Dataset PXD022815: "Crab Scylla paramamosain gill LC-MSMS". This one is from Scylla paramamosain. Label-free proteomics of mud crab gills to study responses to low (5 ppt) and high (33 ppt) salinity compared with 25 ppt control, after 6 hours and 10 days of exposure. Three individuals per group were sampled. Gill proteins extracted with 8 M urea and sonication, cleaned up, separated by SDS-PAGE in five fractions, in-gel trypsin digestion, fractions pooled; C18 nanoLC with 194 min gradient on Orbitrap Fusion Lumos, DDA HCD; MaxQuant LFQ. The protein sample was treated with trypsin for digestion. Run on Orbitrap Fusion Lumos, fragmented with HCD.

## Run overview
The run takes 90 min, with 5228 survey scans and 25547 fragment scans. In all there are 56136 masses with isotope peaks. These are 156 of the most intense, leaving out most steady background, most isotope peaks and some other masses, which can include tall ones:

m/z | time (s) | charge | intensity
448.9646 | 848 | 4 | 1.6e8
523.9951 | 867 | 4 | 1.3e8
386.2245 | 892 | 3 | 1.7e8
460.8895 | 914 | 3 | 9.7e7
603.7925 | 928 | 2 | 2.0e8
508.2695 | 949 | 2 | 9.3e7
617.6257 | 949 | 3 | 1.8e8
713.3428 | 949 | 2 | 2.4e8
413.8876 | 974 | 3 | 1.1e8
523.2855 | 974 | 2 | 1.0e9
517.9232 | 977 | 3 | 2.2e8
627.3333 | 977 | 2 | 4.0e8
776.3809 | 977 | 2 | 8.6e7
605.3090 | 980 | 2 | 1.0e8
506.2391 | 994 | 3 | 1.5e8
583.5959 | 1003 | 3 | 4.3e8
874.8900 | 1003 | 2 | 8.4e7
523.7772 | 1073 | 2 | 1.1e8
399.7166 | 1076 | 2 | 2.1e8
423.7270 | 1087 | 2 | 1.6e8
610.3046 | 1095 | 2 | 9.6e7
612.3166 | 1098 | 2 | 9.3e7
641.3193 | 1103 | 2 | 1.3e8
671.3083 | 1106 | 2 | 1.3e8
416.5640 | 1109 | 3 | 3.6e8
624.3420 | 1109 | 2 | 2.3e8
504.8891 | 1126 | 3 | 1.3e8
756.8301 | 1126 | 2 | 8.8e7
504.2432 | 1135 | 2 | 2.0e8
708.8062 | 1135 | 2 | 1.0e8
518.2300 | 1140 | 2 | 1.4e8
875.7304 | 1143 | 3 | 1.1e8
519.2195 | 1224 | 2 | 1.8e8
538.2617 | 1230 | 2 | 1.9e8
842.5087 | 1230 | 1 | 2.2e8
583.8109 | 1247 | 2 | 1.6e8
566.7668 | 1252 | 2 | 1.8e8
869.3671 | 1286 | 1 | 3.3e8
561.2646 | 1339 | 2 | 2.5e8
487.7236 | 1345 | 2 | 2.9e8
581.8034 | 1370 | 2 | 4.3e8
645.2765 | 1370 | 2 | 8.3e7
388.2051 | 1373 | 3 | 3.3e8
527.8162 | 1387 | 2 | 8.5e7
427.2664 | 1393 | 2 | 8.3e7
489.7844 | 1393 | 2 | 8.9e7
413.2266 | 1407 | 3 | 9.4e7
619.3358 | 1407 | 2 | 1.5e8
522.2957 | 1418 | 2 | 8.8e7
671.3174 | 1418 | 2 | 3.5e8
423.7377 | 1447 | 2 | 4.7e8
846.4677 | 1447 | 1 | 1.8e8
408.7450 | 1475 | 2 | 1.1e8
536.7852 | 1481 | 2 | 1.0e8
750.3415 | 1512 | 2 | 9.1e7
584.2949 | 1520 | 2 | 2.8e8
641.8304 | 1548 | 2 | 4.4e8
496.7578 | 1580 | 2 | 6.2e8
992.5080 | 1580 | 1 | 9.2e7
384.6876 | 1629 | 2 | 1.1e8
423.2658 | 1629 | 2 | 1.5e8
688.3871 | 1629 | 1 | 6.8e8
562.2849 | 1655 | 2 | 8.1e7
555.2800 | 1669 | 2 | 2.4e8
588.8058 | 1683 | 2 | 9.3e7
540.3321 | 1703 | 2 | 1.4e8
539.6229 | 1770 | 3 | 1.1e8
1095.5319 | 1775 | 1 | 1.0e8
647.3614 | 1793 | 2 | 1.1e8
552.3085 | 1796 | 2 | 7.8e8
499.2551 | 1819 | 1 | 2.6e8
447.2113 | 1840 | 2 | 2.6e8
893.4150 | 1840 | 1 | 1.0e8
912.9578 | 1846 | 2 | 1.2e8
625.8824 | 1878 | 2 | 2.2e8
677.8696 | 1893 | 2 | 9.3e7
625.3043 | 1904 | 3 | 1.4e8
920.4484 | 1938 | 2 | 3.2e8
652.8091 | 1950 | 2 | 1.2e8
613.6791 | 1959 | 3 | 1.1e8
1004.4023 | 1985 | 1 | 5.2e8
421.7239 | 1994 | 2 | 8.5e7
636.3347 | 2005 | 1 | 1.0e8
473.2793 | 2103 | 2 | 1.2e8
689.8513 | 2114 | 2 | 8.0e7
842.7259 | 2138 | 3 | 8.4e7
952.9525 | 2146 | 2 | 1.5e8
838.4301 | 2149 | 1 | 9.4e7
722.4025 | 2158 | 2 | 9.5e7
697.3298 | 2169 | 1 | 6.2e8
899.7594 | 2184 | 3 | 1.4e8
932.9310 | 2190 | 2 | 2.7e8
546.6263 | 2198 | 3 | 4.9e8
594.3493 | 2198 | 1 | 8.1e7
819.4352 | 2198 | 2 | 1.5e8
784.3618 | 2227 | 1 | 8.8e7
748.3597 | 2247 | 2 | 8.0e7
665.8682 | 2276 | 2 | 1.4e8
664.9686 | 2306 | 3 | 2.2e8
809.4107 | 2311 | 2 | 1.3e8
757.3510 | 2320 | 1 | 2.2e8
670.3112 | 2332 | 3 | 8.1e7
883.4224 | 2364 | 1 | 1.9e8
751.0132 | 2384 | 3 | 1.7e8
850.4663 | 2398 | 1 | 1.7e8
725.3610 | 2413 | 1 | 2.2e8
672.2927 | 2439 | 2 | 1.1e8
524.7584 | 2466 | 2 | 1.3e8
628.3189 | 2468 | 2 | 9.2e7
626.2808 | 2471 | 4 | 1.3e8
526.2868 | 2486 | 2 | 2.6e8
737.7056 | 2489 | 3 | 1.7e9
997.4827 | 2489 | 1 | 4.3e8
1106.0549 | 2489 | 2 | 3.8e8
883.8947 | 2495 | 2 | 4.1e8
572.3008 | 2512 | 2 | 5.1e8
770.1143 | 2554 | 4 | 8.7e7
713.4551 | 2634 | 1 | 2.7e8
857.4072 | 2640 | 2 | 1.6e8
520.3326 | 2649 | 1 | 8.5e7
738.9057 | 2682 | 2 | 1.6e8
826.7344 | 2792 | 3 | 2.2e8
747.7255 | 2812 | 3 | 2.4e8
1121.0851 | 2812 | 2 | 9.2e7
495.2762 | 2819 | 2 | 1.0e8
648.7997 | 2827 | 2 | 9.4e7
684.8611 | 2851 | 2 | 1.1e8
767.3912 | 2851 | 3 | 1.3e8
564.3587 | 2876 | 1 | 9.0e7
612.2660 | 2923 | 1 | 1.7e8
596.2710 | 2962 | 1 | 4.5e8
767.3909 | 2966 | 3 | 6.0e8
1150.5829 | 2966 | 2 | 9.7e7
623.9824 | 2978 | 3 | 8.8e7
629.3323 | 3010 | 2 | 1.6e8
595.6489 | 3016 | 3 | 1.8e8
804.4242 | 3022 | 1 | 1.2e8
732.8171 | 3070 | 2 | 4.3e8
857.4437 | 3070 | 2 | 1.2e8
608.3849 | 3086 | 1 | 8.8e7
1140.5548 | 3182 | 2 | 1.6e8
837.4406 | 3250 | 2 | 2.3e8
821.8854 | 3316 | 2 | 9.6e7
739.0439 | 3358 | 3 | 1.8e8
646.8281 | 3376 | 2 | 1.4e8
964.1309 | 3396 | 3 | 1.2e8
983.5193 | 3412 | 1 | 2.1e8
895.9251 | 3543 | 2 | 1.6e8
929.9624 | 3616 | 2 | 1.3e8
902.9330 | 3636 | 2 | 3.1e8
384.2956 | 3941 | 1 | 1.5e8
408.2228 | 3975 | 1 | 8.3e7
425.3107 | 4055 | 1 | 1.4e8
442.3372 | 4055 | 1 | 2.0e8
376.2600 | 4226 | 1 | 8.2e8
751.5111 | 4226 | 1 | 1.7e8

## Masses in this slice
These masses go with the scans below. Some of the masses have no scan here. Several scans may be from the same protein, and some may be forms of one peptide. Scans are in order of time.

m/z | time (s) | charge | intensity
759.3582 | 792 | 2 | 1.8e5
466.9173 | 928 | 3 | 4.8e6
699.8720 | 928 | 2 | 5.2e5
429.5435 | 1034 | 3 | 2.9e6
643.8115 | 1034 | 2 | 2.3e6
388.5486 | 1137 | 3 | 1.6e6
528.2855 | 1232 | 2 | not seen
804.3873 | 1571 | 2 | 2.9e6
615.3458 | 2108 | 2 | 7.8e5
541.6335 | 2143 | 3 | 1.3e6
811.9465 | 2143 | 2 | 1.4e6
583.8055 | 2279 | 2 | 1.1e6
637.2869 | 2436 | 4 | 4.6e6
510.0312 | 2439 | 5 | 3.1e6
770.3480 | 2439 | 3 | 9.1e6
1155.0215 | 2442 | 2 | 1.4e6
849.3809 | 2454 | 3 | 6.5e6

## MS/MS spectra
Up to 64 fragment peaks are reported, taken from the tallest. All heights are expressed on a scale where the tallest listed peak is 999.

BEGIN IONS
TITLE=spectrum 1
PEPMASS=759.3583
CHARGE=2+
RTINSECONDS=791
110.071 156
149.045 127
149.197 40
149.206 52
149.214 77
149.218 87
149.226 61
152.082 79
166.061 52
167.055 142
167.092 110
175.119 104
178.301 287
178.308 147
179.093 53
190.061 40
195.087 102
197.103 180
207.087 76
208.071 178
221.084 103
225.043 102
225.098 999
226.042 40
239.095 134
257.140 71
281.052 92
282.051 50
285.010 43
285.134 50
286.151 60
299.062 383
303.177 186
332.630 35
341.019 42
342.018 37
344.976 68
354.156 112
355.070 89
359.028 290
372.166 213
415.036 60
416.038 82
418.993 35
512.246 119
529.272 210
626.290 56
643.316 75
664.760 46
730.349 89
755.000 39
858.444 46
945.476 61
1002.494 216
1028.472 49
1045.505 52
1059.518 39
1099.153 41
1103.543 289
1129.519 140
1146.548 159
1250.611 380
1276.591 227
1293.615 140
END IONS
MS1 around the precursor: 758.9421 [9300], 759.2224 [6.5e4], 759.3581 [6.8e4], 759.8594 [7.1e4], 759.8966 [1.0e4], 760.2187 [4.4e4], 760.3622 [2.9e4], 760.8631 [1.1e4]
First choice: no peptide assigned

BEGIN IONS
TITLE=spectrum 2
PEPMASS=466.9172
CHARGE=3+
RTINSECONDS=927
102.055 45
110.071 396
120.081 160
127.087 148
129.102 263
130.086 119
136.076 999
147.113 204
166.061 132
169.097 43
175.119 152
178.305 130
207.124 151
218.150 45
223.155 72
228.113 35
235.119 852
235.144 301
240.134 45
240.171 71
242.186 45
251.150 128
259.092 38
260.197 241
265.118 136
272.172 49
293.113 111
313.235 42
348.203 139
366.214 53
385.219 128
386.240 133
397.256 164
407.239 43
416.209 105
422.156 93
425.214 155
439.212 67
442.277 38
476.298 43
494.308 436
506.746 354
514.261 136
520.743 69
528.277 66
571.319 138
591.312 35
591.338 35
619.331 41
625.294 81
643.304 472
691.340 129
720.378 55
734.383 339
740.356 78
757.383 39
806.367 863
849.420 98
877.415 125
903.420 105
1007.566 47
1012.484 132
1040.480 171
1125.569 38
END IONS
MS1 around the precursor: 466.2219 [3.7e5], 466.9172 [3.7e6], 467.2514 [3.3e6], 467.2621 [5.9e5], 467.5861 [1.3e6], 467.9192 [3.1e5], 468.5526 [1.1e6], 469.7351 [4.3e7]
First choice: VYEEIRDPHLK
Confidence: 0.99
Fragment matches: y1 147.11 | y2 260.20 | y3 397.26 | y4 494.31 | y8 1007.57 | y1-18 129.10 | y1-17 130.09 | y2-18 242.19 | y4-18 476.30 | a2 235.14 | int. PHL 348.20 | int. IRD 385.22 | int. YEE 422.16 | int. EIRD 514.26 | int. EEIR 528.28 | immonium E 102.06 | immonium H 110.07 | immonium Y 136.08

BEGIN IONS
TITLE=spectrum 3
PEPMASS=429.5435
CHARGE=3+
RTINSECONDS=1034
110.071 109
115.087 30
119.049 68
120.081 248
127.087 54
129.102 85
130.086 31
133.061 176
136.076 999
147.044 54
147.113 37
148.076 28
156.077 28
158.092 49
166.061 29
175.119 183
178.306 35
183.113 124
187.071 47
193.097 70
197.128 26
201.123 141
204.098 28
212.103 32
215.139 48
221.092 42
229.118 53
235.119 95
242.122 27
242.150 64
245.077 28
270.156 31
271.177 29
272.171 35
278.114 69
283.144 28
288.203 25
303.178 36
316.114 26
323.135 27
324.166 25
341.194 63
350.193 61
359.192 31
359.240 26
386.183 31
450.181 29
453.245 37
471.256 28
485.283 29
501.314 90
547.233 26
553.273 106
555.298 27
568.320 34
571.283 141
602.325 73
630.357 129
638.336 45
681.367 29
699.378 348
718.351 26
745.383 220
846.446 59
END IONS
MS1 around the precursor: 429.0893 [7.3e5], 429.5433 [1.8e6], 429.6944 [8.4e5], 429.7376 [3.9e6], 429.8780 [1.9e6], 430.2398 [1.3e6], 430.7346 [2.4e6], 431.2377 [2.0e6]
First choice: YGGYFPSRPDK
Confidence: 0.99
Fragment matches: y1 147.11 | y3 359.19 | y5 602.33 | y6 699.38 | y6(2+) 350.19 | y7 846.45 | b2 221.09 | b3 278.11 | y1-18 129.10 | y1-17 130.09 | y6-18 681.37 | y10-18(2+) 553.27 | a2 193.10 | int. PSR 341.19 | immonium F 120.08 | immonium Y 136.08

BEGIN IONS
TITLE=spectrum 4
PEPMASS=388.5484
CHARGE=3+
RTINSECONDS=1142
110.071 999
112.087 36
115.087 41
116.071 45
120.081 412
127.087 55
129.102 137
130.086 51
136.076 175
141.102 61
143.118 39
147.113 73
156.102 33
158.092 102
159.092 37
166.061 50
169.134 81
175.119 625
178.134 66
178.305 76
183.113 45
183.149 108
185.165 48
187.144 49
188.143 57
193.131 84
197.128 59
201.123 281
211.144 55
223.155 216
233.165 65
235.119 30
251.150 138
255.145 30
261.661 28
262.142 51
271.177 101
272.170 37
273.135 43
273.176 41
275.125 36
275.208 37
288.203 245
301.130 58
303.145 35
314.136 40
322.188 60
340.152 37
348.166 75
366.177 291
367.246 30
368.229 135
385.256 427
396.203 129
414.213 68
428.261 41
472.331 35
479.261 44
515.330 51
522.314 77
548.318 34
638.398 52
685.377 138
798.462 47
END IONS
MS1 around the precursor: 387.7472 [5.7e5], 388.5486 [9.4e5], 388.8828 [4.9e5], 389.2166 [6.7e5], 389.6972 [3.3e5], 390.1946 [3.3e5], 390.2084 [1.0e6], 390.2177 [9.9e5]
First choice: DLHIYHPLR
Confidence: 0.99
Fragment matches: y1 175.12 | y2 288.20 | y3 385.26 | y3(2+) 193.13 | y4 522.31 | y4(2+) 261.66 | y5 685.38 | y6 798.46 | b3 366.18 | b4 479.26 | y1-17 158.09 | y2-17 271.18 | y3-18 367.25 | y3-17 368.23 | b3-18 348.17 | a2 201.12 | int. PL-28 183.15 | int. PL 211.14 | int. LH-28 223.16 | int. HP 235.12 | int. LH 251.15 | int. YH-28 273.14 | int. YH 301.13 | int. HIY 414.21 | immonium H 110.07 | immonium R-17 112.09 | immonium Y 136.08

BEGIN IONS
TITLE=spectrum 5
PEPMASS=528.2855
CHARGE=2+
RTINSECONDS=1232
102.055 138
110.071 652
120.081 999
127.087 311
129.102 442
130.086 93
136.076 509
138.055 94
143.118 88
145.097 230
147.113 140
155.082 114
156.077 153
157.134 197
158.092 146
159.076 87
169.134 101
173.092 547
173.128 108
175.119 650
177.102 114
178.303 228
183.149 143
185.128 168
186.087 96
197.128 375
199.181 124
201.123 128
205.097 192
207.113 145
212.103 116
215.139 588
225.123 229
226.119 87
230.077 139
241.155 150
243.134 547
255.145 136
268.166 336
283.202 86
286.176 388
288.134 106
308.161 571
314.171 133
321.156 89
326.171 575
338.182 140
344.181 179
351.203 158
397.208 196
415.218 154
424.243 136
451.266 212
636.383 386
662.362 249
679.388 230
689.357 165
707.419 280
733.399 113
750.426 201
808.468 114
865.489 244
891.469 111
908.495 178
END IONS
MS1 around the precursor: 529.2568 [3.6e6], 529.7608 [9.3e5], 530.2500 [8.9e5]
First choice: FGTAGK[Carbamyl]IYR
Confidence: 0.90
Fragment matches: y1 175.12 | y2 338.18 | y3 451.27 | y5 679.39 | y6 750.43 | y8 908.50 | b2 205.10 | y1-17 158.09 | y2-17 321.16 | y5-17 662.36 | y6-17 733.40 | y8-17 891.47 | b3-18 288.13 | a2 177.10 | immonium F 120.08 | immonium Y 136.08

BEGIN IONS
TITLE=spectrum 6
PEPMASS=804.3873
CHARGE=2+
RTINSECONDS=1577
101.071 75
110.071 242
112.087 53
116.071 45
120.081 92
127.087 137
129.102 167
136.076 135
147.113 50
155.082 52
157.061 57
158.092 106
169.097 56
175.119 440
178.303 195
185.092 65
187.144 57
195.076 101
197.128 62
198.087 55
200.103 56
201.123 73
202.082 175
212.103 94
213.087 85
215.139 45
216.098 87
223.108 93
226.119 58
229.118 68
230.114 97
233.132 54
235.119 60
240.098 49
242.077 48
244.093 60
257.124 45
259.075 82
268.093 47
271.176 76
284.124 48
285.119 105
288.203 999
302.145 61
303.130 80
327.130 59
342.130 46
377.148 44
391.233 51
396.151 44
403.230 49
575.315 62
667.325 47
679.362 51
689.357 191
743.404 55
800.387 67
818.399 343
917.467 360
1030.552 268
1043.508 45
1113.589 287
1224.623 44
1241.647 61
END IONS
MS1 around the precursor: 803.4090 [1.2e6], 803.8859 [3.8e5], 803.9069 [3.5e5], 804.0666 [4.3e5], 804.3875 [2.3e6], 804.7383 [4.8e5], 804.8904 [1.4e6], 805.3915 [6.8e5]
First choice: SNTQM[Oxidation]LVENTADLR
Confidence: 0.99
Fragment matches: y1 175.12 | y2 288.20 | y3 403.23 | y5 575.32 | y6 689.36 | y7 818.40 | y8 917.47 | y9 1030.55 | b2 202.08 | b3 303.13 | y1-17 158.09 | y2-17 271.18 | y7-18 800.39 | y10-64 1113.59 | y11-64 1241.65 | b3-18 285.12 | int. NT-18 198.09 | int. VE-28 201.12 | int. TQ-18 212.10 | int. NT 216.10 | int. VE 229.12 | int. TQ 230.11 | int. EN 244.09 | int. TQM[Oxidation] 377.15 | immonium Q 101.07 | immonium R-17 112.09

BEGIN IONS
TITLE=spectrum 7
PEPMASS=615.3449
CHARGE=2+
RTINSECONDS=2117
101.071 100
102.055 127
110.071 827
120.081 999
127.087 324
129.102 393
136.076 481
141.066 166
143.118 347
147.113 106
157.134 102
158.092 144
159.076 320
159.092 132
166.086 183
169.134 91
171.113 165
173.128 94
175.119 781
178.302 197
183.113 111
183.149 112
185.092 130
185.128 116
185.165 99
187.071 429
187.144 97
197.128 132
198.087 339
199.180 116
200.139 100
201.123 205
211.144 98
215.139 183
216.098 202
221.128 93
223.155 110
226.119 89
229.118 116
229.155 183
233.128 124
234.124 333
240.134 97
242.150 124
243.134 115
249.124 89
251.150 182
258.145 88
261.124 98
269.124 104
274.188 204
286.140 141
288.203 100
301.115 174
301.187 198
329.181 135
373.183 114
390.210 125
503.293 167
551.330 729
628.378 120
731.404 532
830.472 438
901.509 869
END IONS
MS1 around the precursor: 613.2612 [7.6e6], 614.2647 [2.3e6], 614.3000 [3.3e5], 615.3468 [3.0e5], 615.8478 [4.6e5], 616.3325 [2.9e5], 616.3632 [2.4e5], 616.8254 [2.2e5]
First choice: ASGIAVDIISQR
Confidence: 0.99
Fragment matches: y1 175.12 | y3 390.21 | y4 503.29 | y6 731.40 | y7 830.47 | y8 901.51 | b2 159.08 | b3 216.10 | b4 329.18 | y1-17 158.09 | y3-17 373.18 | b2-18 141.07 | b3-18 198.09 | a4 301.19 | int. SGI-18 240.13 | int. GIA 242.15 | int. SGI 258.15 | int. AVD 286.14 | immonium Q 101.07

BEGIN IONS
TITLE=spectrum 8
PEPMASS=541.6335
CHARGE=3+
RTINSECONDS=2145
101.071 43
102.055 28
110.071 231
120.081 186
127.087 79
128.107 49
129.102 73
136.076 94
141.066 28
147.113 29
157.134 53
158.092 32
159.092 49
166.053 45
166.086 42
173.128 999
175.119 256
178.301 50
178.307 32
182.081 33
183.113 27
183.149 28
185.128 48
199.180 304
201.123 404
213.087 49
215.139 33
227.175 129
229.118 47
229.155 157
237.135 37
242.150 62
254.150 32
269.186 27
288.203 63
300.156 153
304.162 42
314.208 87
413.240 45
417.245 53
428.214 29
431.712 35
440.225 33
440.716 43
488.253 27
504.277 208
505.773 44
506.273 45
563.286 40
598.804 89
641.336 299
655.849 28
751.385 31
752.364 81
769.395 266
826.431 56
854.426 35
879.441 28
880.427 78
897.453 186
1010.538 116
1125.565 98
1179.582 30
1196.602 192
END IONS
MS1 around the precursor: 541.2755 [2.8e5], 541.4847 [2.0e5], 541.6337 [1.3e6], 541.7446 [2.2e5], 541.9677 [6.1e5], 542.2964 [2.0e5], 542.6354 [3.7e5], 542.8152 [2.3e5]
First choice: SILIADLQQHSLER
Confidence: 0.99
Fragment matches: y1 175.12 | y2 304.16 | y3 417.25 | y4 504.28 | y5 641.34 | y6 769.40 | y7 897.45 | y8 1010.54 | y8(2+) 505.77 | y9 1125.57 | y9(2+) 563.29 | y10 1196.60 | y10(2+) 598.80 | b2 201.12 | b3 314.21 | y1-17 158.09 | y6-18 751.39 | y6-17 752.36 | y7-18 879.44 | y7-17 880.43 | y7-18(2+) 440.23 | y7-17(2+) 440.72 | y10-17 1179.58 | b2-18 183.11 | a2 173.13 | int. IA-28 157.13 | int. IA 185.13 | int. IL-28 199.18 | int. IL 227.18 | int. DL 229.12 | int. LQ 242.15 | int. IAD 300.16 | int. LIAD 413.24 | int. ADLQ 428.21 | immonium Q 101.07 | immonium E 102.06 | immonium H 110.07 | y8(2+) isotope 506.27

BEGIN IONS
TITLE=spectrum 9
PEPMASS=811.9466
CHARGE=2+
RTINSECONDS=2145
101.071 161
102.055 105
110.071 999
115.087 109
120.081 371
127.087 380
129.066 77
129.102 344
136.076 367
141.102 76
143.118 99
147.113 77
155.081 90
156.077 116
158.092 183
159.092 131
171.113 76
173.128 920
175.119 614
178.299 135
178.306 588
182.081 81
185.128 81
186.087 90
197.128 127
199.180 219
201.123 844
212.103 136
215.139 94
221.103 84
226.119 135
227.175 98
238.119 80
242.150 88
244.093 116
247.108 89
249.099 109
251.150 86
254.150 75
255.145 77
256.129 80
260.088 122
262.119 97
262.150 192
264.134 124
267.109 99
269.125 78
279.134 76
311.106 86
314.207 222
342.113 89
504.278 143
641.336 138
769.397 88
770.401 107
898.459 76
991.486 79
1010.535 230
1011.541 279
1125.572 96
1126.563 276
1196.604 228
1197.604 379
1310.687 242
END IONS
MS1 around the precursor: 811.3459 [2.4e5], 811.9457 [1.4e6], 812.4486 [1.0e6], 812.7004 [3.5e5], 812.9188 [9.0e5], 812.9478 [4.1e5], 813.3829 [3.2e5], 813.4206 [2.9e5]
Same neutral mass as scan 8, in a different charge state and at about the same time. Recurring here: that scan's b3, y1, y4, y5, y6, y8, y9 and y10.
First choice: SILIADLQQHSLER
Confidence: 0.99
Fragment matches: y1 175.12 | y4 504.28 | y5 641.34 | y6 769.40 | y8 1010.54 | y9 1125.57 | y10 1196.60 | b2 201.12 | b3 314.21 | y1-17 158.09 | a2 173.13 | immonium Q 101.07 | immonium E 102.06 | immonium H 110.07 | y8 isotope 1011.54

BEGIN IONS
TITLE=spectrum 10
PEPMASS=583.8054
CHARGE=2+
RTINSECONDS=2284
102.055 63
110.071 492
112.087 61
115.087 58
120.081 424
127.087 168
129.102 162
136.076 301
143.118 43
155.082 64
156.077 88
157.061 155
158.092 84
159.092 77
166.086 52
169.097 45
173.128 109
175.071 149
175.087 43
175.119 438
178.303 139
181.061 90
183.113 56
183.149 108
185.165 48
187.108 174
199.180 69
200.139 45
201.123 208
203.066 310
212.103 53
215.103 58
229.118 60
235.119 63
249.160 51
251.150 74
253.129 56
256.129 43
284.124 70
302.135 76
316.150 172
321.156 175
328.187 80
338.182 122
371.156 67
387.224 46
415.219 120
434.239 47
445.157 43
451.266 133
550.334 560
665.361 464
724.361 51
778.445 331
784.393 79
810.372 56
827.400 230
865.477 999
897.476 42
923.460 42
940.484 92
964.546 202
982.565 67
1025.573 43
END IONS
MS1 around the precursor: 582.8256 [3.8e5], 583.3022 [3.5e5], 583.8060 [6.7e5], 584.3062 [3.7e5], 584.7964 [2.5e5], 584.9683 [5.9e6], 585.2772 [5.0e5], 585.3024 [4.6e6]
First choice: SDVSLDVIYR
Confidence: 0.99
Fragment matches: y1 175.12 | y2 338.18 | y3 451.27 | y4 550.33 | y5 665.36 | y6 778.45 | y7 865.48 | y8 964.55 | b2 203.07 | b3 302.14 | y1-17 158.09 | y2-17 321.16 | y3-17 434.24 | b3-18 284.12 | b4-18 371.16 | a2 175.07 | int. VS-18 169.10 | int. SL-28 173.13 | int. SL-18 183.11 | int. VS 187.11 | int. SL 201.12 | int. DV 215.10 | int. LD 229.12 | int. SLD 316.15 | int. LDV 328.19 | int. DVSL 415.22 | immonium R-17 112.09 | immonium Y 136.08

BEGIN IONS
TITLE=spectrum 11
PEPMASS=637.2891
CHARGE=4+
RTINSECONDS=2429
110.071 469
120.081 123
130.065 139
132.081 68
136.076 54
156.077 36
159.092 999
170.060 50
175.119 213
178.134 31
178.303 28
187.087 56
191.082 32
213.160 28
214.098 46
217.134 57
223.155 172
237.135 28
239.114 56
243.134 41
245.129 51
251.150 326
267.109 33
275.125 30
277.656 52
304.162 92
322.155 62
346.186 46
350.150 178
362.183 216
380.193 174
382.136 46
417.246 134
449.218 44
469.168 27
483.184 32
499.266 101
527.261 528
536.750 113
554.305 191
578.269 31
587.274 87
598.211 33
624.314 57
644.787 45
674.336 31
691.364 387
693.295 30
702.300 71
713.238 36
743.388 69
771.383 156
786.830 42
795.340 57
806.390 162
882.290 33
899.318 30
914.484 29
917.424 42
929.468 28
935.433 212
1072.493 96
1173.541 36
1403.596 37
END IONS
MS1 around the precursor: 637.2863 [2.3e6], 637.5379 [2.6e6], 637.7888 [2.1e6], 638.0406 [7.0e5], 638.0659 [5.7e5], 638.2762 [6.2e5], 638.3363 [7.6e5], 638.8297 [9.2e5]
First choice: HLEFPFWWDDTHEDHHIER
Confidence: 0.99
Fragment matches: y1 175.12 | y2 304.16 | y3 417.25 | y4 554.31 | y4(2+) 277.66 | y5 691.36 | y5(2+) 346.19 | y6 806.39 | y7 935.43 | y8 1072.49 | y8(2+) 536.75 | y9 1173.54 | y9(2+) 587.27 | y10(2+) 644.79 | y11 1403.60 | y11(2+) 702.30 | y12(2+) 795.34 | b2 251.15 | b3 380.19 | b4 527.26 | b5 624.31 | b6 771.38 | y5-17 674.34 | y7-18 917.42 | y9-18(2+) 578.27 | y11-18(2+) 693.30 | y12-17(2+) 786.83 | b3-18 362.18 | a2 223.16 | a4 499.27 | a6 743.39 | int. FP-28 217.13 | int. TH 239.11 | int. LE 243.13 | int. FP 245.13 | int. HE 267.11 | int. HH 275.13 | int. HED 382.14 | int. DDTH 469.17 | int. DTHE 483.18 | immonium H 110.07 | immonium F 120.08 | immonium W 159.09

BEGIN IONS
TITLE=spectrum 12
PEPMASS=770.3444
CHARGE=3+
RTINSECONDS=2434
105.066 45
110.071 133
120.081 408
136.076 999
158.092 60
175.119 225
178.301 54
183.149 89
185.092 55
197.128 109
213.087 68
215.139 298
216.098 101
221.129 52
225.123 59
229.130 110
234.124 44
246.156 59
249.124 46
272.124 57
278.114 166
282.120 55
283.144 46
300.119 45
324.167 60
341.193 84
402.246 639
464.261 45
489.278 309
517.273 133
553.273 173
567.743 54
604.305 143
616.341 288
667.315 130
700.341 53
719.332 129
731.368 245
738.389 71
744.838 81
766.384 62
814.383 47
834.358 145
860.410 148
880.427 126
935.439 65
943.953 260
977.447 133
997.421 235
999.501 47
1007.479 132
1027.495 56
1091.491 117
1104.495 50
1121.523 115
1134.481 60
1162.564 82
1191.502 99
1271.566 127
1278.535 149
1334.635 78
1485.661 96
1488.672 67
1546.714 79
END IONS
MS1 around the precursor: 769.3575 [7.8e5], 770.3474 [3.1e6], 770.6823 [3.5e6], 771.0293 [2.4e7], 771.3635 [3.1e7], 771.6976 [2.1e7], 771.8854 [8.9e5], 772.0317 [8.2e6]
First choice: ELSQTFDPLSGHYDDDGVSAR
Confidence: 0.90
Fragment matches: y1 175.12 | y2 246.16 | y5 489.28 | y6 604.31 | y7 719.33 | y8 834.36 | y9 997.42 | y10 1134.48 | y10(2+) 567.74 | y11 1191.50 | y12 1278.54 | y14 1488.67 | y14(2+) 744.84 | y1-17 158.09 | y2-17 229.13 | b2-18 225.12 | a2 215.14 | int. DP-28 185.09 | int. DP 213.09 | int. SQ 216.10 | int. TF-28 221.13 | int. TF 249.12 | int. DGV 272.12 | int. SGH 282.12 | immonium H 110.07 | immonium F 120.08 | immonium Y 136.08

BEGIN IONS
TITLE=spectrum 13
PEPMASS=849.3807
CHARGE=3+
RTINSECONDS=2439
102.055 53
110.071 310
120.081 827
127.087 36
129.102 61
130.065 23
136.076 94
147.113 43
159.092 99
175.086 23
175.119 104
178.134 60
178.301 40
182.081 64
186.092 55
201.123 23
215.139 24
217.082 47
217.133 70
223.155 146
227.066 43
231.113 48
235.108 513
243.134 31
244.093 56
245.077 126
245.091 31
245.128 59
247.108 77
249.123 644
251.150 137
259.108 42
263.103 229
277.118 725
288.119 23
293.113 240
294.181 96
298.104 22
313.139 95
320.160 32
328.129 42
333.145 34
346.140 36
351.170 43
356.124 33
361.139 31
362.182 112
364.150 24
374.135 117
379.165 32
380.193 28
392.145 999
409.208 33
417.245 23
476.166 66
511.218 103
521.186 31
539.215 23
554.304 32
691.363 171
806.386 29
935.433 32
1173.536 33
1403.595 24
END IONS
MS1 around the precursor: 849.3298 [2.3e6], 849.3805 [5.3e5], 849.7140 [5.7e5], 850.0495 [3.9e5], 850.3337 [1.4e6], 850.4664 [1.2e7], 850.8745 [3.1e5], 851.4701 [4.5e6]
The same neutral mass as scan 11, in a different charge state and at about the same time. The peaks in common include scan 11's y1, y3, y4, y5, y6, y7, y9 and y11.
First choice: HLEFPFWWDDTHEDHHIER
Confidence: 0.99
Fragment matches: y1 175.12 | y3 417.25 | y4 554.30 | y5 691.36 | y6 806.39 | y7 935.43 | y9 1173.54 | y11 1403.60 | b2 251.15 | b3 380.19 | b3-18 362.18 | a2 223.16 | immonium E 102.06 | immonium H 110.07 | immonium F 120.08 | immonium W 159.09

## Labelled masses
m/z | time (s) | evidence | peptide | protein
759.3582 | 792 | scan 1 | unknown | -
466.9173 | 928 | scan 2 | VYEEIRDPHLK | Tyrosinase copper-binding domain-containing protein (A0AAW0T6A2)
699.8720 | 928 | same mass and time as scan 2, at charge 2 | VYEEIRDPHLK | Tyrosinase copper-binding domain-containing protein (A0AAW0T6A2)
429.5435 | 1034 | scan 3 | YGGYFPSRPDK | Tyrosinase copper-binding domain-containing protein (A0AAW0T6A2)
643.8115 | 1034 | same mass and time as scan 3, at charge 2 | YGGYFPSRPDK | Tyrosinase copper-binding domain-containing protein (A0AAW0T6A2)
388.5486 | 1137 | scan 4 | DLHIYHPLR | EGF-like domain-containing protein (A0AAW0UVX0)
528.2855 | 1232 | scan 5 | FGTAGK[Carbamyl]IYR | EGF-like domain-containing protein (A0AAW0UVX0)
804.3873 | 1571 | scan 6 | SNTQM[Oxidation]LVENTADLR | EGF-like domain-containing protein (A0AAW0UVX0)
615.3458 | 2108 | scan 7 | ASGIAVDIISQR | EGF-like domain-containing protein (A0AAW0UVX0)
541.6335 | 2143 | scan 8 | SILIADLQQHSLER | EGF-like domain-containing protein (A0AAW0UVX0)
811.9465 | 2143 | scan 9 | SILIADLQQHSLER | EGF-like domain-containing protein (A0AAW0UVX0)
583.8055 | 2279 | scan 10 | SDVSLDVIYR | EGF-like domain-containing protein (A0AAW0UVX0)
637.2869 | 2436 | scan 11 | HLEFPFWWDDTHEDHHIER | Tyrosinase copper-binding domain-containing protein (A0AAW0T6A2)
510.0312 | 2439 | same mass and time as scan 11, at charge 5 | HLEFPFWWDDTHEDHHIER | Tyrosinase copper-binding domain-containing protein (A0AAW0T6A2)
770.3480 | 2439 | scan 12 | ELSQTFDPLSGHYDDDGVSAR | Tyrosinase copper-binding domain-containing protein (A0AAW0T6A2)
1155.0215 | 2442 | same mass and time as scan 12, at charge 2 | ELSQTFDPLSGHYDDDGVSAR | Tyrosinase copper-binding domain-containing protein (A0AAW0T6A2)
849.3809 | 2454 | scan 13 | HLEFPFWWDDTHEDHHIER | Tyrosinase copper-binding domain-containing protein (A0AAW0T6A2)

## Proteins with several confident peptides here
- Scans 2, 3, 11, 12 and 13: 4 peptides of Tyrosinase copper-binding domain-containing protein (O3P69_015327, A0AAW0T6A2). These scans cover residues 45-76, 220-238 and 287-297 of its 674 residues.
- Scans 4, 5, 6, 7, 8, 9 and 10: 6 peptides of EGF-like domain-containing protein (O3P69_000706, A0AAW0UVX0). These scans cover residues 542-553, 749-758, 1445-1458, 1998-2011, 2529-2537 and 3458-3466 of its 4616 residues.